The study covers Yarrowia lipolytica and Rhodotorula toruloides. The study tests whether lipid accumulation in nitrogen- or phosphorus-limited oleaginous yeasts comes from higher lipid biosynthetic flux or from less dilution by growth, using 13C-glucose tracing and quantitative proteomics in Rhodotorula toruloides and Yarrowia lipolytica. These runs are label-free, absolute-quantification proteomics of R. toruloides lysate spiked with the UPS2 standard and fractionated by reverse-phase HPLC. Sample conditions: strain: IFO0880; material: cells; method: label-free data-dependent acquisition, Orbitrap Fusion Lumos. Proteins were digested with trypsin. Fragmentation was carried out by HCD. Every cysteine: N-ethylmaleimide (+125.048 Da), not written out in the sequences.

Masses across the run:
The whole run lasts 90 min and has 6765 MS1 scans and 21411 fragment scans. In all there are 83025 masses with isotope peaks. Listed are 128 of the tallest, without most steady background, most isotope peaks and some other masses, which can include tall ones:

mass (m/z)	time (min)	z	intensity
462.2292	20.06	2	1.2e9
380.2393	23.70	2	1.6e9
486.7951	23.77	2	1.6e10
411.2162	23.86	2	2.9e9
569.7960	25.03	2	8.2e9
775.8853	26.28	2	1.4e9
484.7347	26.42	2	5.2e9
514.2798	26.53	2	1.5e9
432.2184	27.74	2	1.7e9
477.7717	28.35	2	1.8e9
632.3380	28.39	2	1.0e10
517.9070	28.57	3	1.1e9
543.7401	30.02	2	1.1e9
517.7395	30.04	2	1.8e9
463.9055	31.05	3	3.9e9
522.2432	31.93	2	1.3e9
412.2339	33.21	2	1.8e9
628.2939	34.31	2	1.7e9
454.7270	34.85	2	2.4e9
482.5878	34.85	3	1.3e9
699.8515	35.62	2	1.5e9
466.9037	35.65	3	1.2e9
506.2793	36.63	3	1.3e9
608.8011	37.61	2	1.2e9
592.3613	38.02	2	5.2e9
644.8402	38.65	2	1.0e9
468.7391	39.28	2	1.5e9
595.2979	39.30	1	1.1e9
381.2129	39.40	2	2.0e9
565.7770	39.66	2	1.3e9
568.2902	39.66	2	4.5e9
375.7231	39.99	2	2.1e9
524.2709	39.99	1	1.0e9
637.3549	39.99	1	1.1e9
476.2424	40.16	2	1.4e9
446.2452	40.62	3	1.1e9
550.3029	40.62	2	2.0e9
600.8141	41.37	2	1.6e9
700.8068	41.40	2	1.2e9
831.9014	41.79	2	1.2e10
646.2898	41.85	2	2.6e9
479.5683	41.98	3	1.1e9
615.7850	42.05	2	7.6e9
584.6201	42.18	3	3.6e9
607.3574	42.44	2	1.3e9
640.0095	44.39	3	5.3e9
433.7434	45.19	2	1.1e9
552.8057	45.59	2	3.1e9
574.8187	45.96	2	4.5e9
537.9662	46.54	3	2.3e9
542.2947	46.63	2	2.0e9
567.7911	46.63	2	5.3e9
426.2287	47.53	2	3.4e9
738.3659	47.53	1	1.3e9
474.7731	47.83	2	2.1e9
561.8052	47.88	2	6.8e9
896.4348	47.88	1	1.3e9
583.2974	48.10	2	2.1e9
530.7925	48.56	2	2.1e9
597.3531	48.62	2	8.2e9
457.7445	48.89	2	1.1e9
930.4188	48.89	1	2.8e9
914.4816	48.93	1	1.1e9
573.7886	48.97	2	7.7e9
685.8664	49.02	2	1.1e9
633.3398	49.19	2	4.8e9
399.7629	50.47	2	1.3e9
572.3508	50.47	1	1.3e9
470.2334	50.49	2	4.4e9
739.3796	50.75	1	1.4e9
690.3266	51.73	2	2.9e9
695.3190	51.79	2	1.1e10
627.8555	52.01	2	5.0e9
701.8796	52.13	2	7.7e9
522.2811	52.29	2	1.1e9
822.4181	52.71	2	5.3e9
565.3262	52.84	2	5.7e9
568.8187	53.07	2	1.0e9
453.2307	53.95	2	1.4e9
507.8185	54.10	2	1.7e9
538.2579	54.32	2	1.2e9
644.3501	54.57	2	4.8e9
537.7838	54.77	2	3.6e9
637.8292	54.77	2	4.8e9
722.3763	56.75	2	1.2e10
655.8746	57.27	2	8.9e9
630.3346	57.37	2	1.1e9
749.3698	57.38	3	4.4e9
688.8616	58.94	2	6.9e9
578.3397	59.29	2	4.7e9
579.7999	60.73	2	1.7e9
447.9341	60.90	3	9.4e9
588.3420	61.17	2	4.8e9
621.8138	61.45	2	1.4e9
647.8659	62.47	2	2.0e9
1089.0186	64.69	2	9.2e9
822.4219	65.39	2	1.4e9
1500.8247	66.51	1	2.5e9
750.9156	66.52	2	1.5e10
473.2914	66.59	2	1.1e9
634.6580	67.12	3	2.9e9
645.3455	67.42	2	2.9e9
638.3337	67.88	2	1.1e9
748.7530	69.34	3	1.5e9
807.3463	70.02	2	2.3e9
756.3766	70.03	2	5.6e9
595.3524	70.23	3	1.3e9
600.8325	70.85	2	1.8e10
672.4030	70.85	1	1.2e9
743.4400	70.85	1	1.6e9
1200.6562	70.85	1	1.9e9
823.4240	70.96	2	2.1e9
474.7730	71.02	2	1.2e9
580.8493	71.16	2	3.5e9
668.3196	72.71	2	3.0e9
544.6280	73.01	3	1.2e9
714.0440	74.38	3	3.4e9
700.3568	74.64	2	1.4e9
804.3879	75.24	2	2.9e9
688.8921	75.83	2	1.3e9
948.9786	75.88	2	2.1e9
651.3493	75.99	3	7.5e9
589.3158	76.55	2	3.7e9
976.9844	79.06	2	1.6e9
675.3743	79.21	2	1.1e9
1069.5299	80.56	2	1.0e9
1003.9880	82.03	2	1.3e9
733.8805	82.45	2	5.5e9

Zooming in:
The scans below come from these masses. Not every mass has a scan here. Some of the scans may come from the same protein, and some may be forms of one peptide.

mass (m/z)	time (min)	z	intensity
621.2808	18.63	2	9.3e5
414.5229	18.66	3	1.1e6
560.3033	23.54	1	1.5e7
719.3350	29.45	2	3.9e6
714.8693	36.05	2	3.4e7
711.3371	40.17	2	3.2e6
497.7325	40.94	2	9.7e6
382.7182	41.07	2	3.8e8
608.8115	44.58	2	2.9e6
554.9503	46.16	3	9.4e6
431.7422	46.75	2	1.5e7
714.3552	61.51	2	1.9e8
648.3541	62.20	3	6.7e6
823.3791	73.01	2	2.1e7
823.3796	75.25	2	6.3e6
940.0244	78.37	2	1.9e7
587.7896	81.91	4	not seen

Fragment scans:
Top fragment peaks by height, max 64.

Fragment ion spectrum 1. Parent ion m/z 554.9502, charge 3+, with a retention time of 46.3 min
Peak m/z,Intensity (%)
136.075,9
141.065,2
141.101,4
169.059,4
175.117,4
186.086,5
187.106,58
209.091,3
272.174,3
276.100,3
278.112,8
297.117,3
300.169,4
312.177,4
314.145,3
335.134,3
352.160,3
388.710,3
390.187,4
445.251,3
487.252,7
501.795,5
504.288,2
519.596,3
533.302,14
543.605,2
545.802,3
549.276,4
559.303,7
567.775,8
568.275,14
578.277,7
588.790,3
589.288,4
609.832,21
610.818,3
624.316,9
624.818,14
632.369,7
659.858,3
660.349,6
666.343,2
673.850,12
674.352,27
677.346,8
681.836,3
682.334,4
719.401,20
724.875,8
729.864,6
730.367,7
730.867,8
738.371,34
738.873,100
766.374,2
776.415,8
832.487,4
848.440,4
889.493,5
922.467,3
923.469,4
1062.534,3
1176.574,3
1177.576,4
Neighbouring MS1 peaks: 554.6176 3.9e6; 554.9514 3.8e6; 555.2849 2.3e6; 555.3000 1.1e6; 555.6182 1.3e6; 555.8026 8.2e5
Leading candidate: ANQMTDLIVVHEHR
Probability: 99%
Source protein: U3 small nucleolar ribonucleoprotein protein IMP4 (Rt10032_c05g2212, A0A511KDZ9)
Labelled peaks: y1 at 175.117, y2 at 312.177, y4 at 578.277, y5 at 677.346, y6 at 776.415, y6²⁺ at 388.710, y7 at 889.493, y7²⁺ at 445.251, y8²⁺ at 501.795, y9²⁺ at 559.303, y10²⁺ at 609.832, b2 at 186.086, b3 at 314.145, y11-H2O²⁺ at 666.343, y12-H2O²⁺ at 730.367, y12-NH3²⁺ at 730.867, b2-NH3 at 169.059, b3-NH3 at 297.117, prec-NH3³⁺ at 549.276

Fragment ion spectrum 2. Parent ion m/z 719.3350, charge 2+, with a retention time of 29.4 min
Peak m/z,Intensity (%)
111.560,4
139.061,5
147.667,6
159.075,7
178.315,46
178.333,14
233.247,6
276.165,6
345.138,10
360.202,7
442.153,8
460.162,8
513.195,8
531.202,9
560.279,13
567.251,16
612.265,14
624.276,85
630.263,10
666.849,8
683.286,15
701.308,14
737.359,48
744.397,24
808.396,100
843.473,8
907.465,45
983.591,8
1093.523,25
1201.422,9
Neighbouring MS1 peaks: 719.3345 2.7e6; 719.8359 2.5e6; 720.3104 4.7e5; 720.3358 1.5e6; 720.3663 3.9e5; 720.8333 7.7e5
Leading candidate: ASGEGEVALGGSM[Oxidation]TR
Probability: 99%
Source protein: F-actin-capping protein subunit beta (FGENESH: predicted gene_10.7, A0A0K3CI44)
Labelled peaks: y2 at 276.165, y5 at 567.251, y6 at 624.276, y7 at 737.359, y8 at 808.396, y9 at 907.465, y11 at 1093.523, b2 at 159.075, b4 at 345.138, b6 at 531.202, b7 at 630.263, b8 at 701.308, y6-CH4SO at 560.279, y8-CH4SO at 744.397, b6-H2O at 513.195, b7-H2O at 612.265, b8-H2O at 683.286

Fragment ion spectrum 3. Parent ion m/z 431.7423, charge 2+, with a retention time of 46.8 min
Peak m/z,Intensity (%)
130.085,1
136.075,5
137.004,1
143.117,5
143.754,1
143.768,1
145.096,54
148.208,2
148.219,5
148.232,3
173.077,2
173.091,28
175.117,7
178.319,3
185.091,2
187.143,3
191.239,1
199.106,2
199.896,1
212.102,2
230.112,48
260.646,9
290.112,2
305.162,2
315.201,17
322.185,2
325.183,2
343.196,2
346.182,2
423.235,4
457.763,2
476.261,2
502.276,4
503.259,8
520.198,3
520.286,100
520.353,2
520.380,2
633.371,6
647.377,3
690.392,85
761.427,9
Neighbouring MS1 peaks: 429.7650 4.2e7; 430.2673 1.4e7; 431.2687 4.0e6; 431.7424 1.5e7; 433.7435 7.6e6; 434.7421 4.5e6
Leading candidate: TAGLPTFR
Probability: 99%
Source protein: RHTO0S02e15654g1_1 (RHTO0S_02e15654g, A0A061AIV6)
Labelled peaks: y1 at 175.117, y2 at 322.185, y3 at 423.235, y4 at 520.286, y4²⁺ at 260.646, y5 at 633.371, y6 at 690.392, y7 at 761.427, b2 at 173.091, b3 at 230.112, b4 at 343.196, y2-NH3 at 305.162, y4-H2O at 502.276, y4-NH3 at 503.259, b3-H2O at 212.102, b4-H2O at 325.183, a2 at 145.096, a4 at 315.201, internal PT at 199.106

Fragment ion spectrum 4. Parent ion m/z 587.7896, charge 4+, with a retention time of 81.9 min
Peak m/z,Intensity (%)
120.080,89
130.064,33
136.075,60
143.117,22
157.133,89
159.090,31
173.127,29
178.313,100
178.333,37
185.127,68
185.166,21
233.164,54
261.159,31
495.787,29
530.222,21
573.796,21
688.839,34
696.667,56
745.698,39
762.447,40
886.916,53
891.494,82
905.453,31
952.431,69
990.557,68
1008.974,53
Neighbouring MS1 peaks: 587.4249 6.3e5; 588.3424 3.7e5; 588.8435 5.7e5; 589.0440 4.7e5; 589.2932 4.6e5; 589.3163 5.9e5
Leading candidate: IFALMDLNHDHQLTFEEFK
Probability: 90%
Source protein: Calcium-binding protein NCS-1 (Rt10032_c19g6230, A0A511KPB7)
Labelled peaks: y14²⁺ at 886.916, y15²⁺ at 952.431, y16²⁺ at 1008.974, y17³⁺ at 696.667, y18³⁺ at 745.698, b2 at 261.159, a2 at 233.164, F immonium at 120.080

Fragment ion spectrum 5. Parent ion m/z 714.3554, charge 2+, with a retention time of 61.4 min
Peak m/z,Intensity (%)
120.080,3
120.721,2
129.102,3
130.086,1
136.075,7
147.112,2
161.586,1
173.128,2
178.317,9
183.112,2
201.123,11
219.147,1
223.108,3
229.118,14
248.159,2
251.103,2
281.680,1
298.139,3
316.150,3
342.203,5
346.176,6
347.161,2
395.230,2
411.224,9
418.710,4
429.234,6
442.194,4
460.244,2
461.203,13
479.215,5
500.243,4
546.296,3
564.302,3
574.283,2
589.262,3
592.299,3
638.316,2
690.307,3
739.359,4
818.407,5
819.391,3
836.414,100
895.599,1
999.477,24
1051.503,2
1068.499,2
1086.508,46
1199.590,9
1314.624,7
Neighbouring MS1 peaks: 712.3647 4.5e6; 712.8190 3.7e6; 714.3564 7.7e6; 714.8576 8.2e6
Leading candidate: LDISYPTNEFTK
Probability: 99%
Source protein: Poly(A) polymerase (FGENESH: predicted gene_9.278, A0A0K3CPF2)
Labelled peaks: y1 at 147.112, y2 at 248.159, y3 at 395.230, y5 at 638.316, y6 at 739.359, y7 at 836.414, y7²⁺ at 418.710, y8 at 999.477, y8²⁺ at 500.243, y9 at 1086.508, y10 at 1199.590, y11 at 1314.624, b2 at 229.118, b3 at 342.203, b4 at 429.234, b5 at 592.299, y1-H2O at 129.102, y1-NH3 at 130.086, y7-H2O at 818.407, y7-NH3 at 819.391, y9-H2O at 1068.499, b4-H2O at 411.224, b5-H2O at 574.283, a2 at 201.123, a5 at 564.302, internal SY-CO at 223.108, internal SY at 251.103, internal DIS-H2O at 298.139, internal DIS at 316.150, internal PTNE at 442.194, internal DISY at 479.215, internal PTNEF at 589.262, internal PTNEFT at 690.307, F immonium at 120.080, Y immonium at 136.075

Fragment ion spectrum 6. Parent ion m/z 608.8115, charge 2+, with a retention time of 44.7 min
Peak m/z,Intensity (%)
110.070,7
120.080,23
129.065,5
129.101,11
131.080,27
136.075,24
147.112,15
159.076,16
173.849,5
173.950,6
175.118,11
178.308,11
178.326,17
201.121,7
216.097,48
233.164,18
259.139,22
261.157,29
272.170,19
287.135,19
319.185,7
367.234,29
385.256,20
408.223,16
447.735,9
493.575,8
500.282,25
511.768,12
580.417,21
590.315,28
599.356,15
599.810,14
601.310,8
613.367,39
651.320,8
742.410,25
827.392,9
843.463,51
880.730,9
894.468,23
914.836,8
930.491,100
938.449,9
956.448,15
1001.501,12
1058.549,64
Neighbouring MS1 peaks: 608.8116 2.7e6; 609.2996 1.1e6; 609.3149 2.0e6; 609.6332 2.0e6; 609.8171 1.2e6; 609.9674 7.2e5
Leading candidate: SAGASTEIDLPR
Probability: 99%
Source protein: P-loop containing nucleoside triphosphate hydrolase protein (AAT19DRAFT_14993, A0A2T0A9D6)
Labelled peaks: y1 at 175.118, y2 at 272.170, y3 at 385.256, y4 at 500.282, y5 at 613.367, y6 at 742.410, y7 at 843.463, y8 at 930.491, y10 at 1058.549, b2 at 159.076, b3 at 216.097, b4 at 287.135, a2 at 131.080, a4 at 259.139, prec-H2O²⁺ at 599.810, internal AG at 129.065

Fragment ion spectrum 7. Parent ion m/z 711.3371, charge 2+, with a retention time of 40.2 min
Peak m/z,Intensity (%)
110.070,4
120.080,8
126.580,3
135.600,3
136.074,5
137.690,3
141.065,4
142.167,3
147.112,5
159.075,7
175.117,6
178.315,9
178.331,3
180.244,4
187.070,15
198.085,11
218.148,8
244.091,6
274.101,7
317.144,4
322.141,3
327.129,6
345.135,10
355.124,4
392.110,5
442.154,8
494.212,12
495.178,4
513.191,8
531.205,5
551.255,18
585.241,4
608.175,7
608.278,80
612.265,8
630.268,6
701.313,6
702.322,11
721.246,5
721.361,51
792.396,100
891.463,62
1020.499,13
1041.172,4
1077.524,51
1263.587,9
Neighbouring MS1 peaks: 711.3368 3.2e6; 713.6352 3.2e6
Relative to scan 2, the neutral mass is about 16.00 Da lighter. The peaks in common include scan 2's b2, b4, b6 and b7. Shifted by that mass: scan 2's y5 to 551.255, y6 to 608.278, y7 to 721.361, y8 to 792.396, y9 to 891.463.
Leading candidate: ASGEGEVALGGSMTR
Probability: 99%
Source protein: F-actin-capping protein subunit beta (FGENESH: predicted gene_10.7, A0A0K3CI44)
Labelled peaks: y1 at 175.117, y5 at 551.255, y6 at 608.278, y7 at 721.361, y8 at 792.396, y9 at 891.463, y10 at 1020.499, y11 at 1077.524, y13 at 1263.587, b2 at 159.075, b4 at 345.135, b6 at 531.205, b7 at 630.268, b2-H2O at 141.065, b3-H2O at 198.085, b4-H2O at 327.129, b6-H2O at 513.191, b7-H2O at 612.265, a4 at 317.144, prec-H2O²⁺ at 702.322, internal GE at 187.070, internal GEG at 244.091, internal SGE at 274.101

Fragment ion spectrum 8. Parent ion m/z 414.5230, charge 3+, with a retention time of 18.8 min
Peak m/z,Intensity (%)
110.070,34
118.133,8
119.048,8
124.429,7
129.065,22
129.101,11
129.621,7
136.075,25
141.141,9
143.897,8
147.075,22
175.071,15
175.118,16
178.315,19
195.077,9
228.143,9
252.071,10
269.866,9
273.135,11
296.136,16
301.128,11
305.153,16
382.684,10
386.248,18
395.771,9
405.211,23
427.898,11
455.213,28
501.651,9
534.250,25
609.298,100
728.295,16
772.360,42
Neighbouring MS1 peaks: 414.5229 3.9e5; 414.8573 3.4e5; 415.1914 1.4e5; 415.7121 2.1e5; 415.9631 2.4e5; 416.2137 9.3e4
Leading candidate: SSSAHYPSYSR
Probability: 98%
Source protein: GTPase activating protein (AAT19DRAFT_10181, A0A2T0A022)
Labelled peaks: y1 at 175.118, y5 at 609.298, y5²⁺ at 305.153, y6 at 772.360, y7²⁺ at 455.213, y9²⁺ at 534.250, b2 at 175.071, a2 at 147.075, internal HY-CO at 273.135, internal SAH at 296.136, internal HY at 301.128, H immonium at 110.070, Y immonium at 136.075

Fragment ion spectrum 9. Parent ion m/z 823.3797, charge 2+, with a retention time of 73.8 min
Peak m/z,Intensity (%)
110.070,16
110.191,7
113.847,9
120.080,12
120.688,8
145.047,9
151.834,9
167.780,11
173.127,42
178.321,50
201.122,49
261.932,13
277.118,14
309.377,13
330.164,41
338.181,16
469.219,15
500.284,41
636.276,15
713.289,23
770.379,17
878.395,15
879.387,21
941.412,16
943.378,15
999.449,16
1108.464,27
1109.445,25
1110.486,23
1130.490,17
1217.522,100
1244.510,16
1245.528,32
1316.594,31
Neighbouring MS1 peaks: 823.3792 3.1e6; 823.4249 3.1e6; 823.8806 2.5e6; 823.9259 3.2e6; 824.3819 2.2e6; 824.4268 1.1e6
Leading candidate: SLEVSMNDAFDVYR
Probability: 99%
Source protein: F-actin-capping protein subunit beta (FGENESH: predicted gene_10.7, A0A0K3CI44)
Labelled peaks: y2 at 338.181, y6 at 770.379, y8 at 999.449, y9 at 1130.490, y10 at 1217.522, y11 at 1316.594, b2 at 201.122, b3 at 330.164, a2 at 173.127, F immonium at 120.080

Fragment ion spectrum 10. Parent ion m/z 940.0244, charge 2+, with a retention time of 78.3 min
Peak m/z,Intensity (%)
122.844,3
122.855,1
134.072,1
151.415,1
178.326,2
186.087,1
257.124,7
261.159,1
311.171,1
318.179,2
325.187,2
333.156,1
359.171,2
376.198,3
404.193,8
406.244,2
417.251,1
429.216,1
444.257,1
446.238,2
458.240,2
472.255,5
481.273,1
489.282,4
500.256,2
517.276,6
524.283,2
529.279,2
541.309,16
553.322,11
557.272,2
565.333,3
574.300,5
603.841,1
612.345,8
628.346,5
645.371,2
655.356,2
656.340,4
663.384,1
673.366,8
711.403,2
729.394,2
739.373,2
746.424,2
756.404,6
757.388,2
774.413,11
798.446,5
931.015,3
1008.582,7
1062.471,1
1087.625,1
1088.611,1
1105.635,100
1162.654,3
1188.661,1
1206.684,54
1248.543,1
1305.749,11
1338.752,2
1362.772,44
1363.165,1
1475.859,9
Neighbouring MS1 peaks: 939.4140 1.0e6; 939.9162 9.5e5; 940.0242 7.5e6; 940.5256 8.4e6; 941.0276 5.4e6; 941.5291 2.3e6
Leading candidate: AGQFLGVTPPISVAPPTAR
Probability: 99%
Source protein: Poly(A) polymerase (FGENESH: predicted gene_9.278, A0A0K3CPF2)
Labelled peaks: y4 at 444.257, y5 at 541.309, y6 at 612.345, y8 at 798.446, y10 at 1008.582, y11 at 1105.635, y11²⁺ at 553.322, y12 at 1206.684, y12²⁺ at 603.841, y13 at 1305.749, y14 at 1362.772, y15 at 1475.859, b3 at 257.124, b4 at 404.193, b5 at 517.276, b6 at 574.300, b7 at 673.366, b8 at 774.413, b14 at 1338.752, y5-NH3 at 524.283, y11-H2O at 1087.625, y11-NH3 at 1088.611, b6-NH3 at 557.272, b7-H2O at 655.356, b7-NH3 at 656.340, b8-H2O at 756.404, b8-NH3 at 757.388, a4 at 376.198, a5 at 489.282, a7 at 645.371, prec-H2O²⁺ at 931.015, internal GQ at 186.087, internal FL at 261.159, internal FLG at 318.179, internal GQF at 333.156, internal FLGV at 417.251, internal GQFL at 446.238, internal PPISVA at 565.333

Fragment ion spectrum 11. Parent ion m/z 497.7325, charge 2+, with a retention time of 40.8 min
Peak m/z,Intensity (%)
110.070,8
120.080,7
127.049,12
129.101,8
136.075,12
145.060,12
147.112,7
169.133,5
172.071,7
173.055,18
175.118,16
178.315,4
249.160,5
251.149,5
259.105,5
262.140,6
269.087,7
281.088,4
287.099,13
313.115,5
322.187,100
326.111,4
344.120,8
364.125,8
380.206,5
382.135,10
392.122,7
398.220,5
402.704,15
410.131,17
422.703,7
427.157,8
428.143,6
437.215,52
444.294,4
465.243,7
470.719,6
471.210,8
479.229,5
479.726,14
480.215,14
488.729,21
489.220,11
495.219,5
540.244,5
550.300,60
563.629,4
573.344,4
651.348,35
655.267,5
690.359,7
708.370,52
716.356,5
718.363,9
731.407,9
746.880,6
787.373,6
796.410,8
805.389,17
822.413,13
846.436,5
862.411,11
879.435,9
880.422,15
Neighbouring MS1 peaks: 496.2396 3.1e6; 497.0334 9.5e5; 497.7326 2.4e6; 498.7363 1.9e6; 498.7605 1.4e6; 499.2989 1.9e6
Leading candidate: N[Deamidated]GNGTIDFR
Probability: 98%
Source protein: Calcium-binding protein NCS-1 (Rt10032_c19g6230, A0A511KPB7)
Labelled peaks: y1 at 175.118, y2 at 322.187, y3 at 437.215, y4 at 550.300, y5 at 651.348, y6 at 708.370, y7 at 822.413, y8 at 879.435, b2 at 173.055, b3 at 287.099, b4 at 344.120, y6-H2O at 690.359, y7-NH3 at 805.389, y7-H2O²⁺ at 402.704, y8-NH3 at 862.411, b3-H2O at 269.087, b4-H2O at 326.111, b5-H2O at 427.157, b5-NH3 at 428.143, b6-H2O at 540.244, b7-H2O at 655.267, a2 at 145.060, a3 at 259.105, prec-H2O²⁺ at 488.729, prec-NH3²⁺ at 489.220, internal GN at 172.071, F immonium at 120.080

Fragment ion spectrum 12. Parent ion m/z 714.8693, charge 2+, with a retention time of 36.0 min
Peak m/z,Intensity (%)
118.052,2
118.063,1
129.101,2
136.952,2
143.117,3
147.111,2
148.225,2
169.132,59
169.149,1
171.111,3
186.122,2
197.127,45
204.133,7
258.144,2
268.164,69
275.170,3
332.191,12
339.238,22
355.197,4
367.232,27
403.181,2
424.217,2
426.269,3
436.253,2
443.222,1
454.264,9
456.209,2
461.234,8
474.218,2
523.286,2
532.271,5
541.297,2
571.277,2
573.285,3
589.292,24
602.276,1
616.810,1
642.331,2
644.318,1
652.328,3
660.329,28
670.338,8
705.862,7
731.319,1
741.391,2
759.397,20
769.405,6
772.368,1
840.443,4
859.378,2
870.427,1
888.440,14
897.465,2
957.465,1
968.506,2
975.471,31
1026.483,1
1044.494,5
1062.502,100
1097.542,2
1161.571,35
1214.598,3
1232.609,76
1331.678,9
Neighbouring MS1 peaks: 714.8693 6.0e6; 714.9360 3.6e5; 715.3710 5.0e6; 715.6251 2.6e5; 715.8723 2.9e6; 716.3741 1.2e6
Leading candidate: PVAVSSEVAGAEGAGK
Probability: 99%
Source protein: F-actin-capping protein subunit beta (FGENESH: predicted gene_10.7, A0A0K3CI44)
Labelled peaks: y1 at 147.111, y2 at 204.133, y3 at 275.170, y4 at 332.191, y5 at 461.234, y6 at 532.271, y7 at 589.292, y8 at 660.329, y9 at 759.397, y10 at 888.440, y11 at 975.471, y12 at 1062.502, y13 at 1161.571, y14 at 1232.609, y14²⁺ at 616.810, y15 at 1331.678, b2 at 197.127, b3 at 268.164, b4 at 367.232, b5 at 454.264, b6 at 541.297, b7 at 670.338, b8 at 769.405, b9 at 840.443, b10 at 897.465, b11 at 968.506, b12 at 1097.542, y1-H2O at 129.101, y2-H2O at 186.122, y3-NH3 at 258.144, y5-H2O at 443.222, y7-H2O at 571.277, y9-H2O at 741.391, y10-H2O at 870.427, y11-H2O at 957.465, y12-H2O at 1044.494, y14-H2O at 1214.598, b5-H2O at 436.253, b6-H2O at 523.286, b7-H2O at 652.328, a2 at 169.132, a4 at 339.238, a5 at 426.269, prec-H2O²⁺ at 705.862, internal VA-CO at 143.117, internal VA at 171.111, internal VSSE at 403.181

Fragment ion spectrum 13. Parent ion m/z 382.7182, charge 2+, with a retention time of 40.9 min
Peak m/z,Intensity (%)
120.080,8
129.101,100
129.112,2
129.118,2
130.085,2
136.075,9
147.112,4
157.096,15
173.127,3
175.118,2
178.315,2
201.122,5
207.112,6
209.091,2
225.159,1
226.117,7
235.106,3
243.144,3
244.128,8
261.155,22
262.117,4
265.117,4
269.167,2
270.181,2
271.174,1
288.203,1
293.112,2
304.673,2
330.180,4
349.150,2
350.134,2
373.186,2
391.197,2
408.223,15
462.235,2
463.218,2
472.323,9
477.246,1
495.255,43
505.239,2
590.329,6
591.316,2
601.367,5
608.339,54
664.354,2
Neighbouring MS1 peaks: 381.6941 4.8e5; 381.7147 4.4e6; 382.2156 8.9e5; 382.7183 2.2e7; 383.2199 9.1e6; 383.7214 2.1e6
Leading candidate: GVLSFNK
Probability: 80%
Source protein: FGENESH: predicted gene_5.71 protein (FGENESH: predicted gene_5.71, A0A061APW2), if the peptide is right
Labelled peaks: y1 at 147.112, y2 at 261.155, y3 at 408.223, y4 at 495.255, y5 at 608.339, y5²⁺ at 304.673, b2 at 157.096, b3 at 270.181, y1-NH3 at 130.085, y2-H2O at 243.144, y2-NH3 at 244.128, y3-NH3 at 391.197, y4-H2O at 477.246, y5-H2O at 590.329, y5-NH3 at 591.316, a2 at 129.101, internal LS-CO at 173.127, internal LS at 201.122, internal SF-CO at 207.112, internal SF at 235.106, internal FN at 262.117, internal SFN at 349.150, internal LSFN at 462.235, F immonium at 120.080

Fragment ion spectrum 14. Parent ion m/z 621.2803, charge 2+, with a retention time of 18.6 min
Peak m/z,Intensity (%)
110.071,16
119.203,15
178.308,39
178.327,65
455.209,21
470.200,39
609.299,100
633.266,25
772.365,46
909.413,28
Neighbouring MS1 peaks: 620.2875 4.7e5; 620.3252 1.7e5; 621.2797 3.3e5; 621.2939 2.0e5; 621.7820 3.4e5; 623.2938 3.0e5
The same neutral mass as scan 8, in a different charge state and at about the same time. Shared peaks include that scan's y5, y6 and y7²⁺.
Leading candidate: SSSAHYPSYSR
Probability: 90%
Source protein: GTPase activating protein (AAT19DRAFT_10181, A0A2T0A022)
Labelled peaks: y5 at 609.299, y6 at 772.365, y7 at 909.413, y7²⁺ at 455.209, b5 at 470.200, b6 at 633.266, H immonium at 110.071

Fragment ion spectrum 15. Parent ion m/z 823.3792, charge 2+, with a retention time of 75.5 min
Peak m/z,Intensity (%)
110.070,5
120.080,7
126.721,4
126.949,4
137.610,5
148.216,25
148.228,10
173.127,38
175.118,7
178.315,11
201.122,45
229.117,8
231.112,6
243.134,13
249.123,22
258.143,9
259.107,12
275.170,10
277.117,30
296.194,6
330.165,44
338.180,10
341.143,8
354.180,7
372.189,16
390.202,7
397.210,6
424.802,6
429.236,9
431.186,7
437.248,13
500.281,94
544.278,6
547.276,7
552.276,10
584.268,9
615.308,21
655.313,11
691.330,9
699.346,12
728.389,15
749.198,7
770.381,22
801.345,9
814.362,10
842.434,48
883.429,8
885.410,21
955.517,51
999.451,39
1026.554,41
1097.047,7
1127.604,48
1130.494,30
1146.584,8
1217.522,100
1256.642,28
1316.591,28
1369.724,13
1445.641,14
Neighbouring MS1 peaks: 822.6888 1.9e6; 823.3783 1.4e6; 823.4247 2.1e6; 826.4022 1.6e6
Same precursor as scan 9, but 2 min later. Recurring here: that scan's b2, b3, y2, y6, y8, y9, y10 and y11.
Leading candidate: SLEVSMNDAFDVYR
Probability: 99%
Source protein: F-actin-capping protein subunit beta (FGENESH: predicted gene_10.7, A0A0K3CI44)
Labelled peaks: y1 at 175.118, y2 at 338.180, y3 at 437.248, y4 at 552.276, y5 at 699.346, y6 at 770.381, y7 at 885.410, y8 at 999.451, y9 at 1130.494, y10 at 1217.522, y11 at 1316.591, y12 at 1445.641, b2 at 201.122, b3 at 330.165, b4 at 429.236, a2 at 173.127, internal EV at 229.117, internal LE at 243.134, F immonium at 120.080
Probably mixed in: EFLETALNIDPQQK, 2+, precursor 823.43. Ions: y2 at 275.170, b2 at 277.117, b3 at 390.202, y4 at 500.281, y5 at 615.308, b6 at 691.330, y6 at 728.389, y7 at 842.434, y8 at 955.517, y9 at 1026.554, y10 at 1127.604, y11 at 1256.642, y12 at 1369.724

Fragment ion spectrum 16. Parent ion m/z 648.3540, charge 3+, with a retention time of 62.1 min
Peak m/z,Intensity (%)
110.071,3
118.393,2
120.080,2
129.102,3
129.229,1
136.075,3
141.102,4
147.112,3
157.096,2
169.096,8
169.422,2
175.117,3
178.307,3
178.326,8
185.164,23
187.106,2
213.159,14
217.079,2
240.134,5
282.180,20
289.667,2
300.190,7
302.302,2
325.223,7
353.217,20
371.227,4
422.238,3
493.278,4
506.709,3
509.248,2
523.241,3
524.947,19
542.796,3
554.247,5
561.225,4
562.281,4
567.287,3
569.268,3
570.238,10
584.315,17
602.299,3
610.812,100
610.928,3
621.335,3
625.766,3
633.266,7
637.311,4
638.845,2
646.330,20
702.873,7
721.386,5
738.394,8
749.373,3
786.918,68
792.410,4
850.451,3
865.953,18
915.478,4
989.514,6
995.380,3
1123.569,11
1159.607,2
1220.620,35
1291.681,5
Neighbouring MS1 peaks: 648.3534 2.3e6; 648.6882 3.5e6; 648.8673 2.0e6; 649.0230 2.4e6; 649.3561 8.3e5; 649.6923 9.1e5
Leading candidate: IVSAPALAPPSFAHPPGSAR
Probability: 99%
Source protein: P-loop containing nucleoside triphosphate hydrolase protein (FGENESH: predicted gene_2.371, A0A0K3CDV6)
Labelled peaks: y1 at 175.117, y6 at 584.315, y7 at 721.386, y8 at 792.410, y11 at 1123.569, y11²⁺ at 562.281, y12 at 1220.620, y12²⁺ at 610.812, y13²⁺ at 646.330, y14²⁺ at 702.873, y15²⁺ at 738.394, y16²⁺ at 786.918, y18²⁺ at 865.953, y19²⁺ at 915.478, b2 at 213.159, b3 at 300.190, b4 at 371.227, y6-NH3 at 567.287, y12-NH3²⁺ at 602.299, b3-H2O at 282.180, b4-H2O at 353.217, a2 at 185.164, internal AP-CO at 141.102, internal AP at 169.096, internal VS at 187.106, internal APA at 240.134, internal PPSFAH at 637.311, H immonium at 110.071, F immonium at 120.080

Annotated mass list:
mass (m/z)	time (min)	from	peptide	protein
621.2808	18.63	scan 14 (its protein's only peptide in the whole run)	SSSAHYPSYSR	GTPase activating protein (A0A2T0A022) (rests on one peptide)
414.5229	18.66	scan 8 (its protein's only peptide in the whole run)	SSSAHYPSYSR	GTPase activating protein (A0A2T0A022) (rests on one peptide)
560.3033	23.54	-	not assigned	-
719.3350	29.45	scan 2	ASGEGEVALGGSM[Oxidation]TR	F-actin-capping protein subunit beta (A0A0K3CI44)
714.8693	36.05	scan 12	PVAVSSEVAGAEGAGK	F-actin-capping protein subunit beta (A0A0K3CI44)
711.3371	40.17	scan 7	ASGEGEVALGGSMTR	F-actin-capping protein subunit beta (A0A0K3CI44)
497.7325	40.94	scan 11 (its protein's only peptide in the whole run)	N[Deamidated]GNGTIDFR	Calcium-binding protein NCS-1 (A0A511KPB7) (rests on one peptide)
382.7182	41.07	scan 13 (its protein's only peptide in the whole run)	GVLSFNK (uncertain)	FGENESH: predicted gene_5.71 protein (A0A061APW2), if the peptide is right (rests on one peptide)
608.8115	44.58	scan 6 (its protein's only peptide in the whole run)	SAGASTEIDLPR	P-loop containing nucleoside triphosphate hydrolase protein (A0A2T0A9D6) (rests on one peptide)
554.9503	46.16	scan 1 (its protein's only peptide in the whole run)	ANQMTDLIVVHEHR	U3 small nucleolar ribonucleoprotein protein IMP4 (A0A511KDZ9) (rests on one peptide)
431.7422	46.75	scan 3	TAGLPTFR	RHTO0S02e15654g1_1 (A0A061AIV6)
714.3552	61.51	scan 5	LDISYPTNEFTK	Poly(A) polymerase (A0A0K3CPF2)
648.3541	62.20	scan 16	IVSAPALAPPSFAHPPGSAR	P-loop containing nucleoside triphosphate hydrolase protein (A0A0K3CDV6)
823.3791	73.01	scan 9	SLEVSMNDAFDVYR	F-actin-capping protein subunit beta (A0A0K3CI44)
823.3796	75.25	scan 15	SLEVSMNDAFDVYR	F-actin-capping protein subunit beta (A0A0K3CI44)
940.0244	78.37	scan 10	AGQFLGVTPPISVAPPTAR	Poly(A) polymerase (A0A0K3CPF2)
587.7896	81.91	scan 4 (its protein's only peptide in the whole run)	IFALMDLNHDHQLTFEEFK	Calcium-binding protein NCS-1 (A0A511KPB7) (rests on one peptide)

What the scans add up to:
- Scans 2, 7, 9, 12 and 15: 3 peptides of F-actin-capping protein subunit beta (FGENESH: predicted gene_10.7, A0A0K3CI44). These scans cover residues 94-107 and 176-206 of its 290 residues.
- Scans 4 and 11: 2 peptides of Calcium-binding protein NCS-1 (Rt10032_c19g6230, A0A511KPB7). These scans cover residues 94-102 and 171-189 of its 209 residues.
- Scans 5 and 10: 2 peptides of Poly(A) polymerase (FGENESH: predicted gene_9.278, A0A0K3CPF2). These scans cover residues 2-20 and 491-502 of its 703 residues.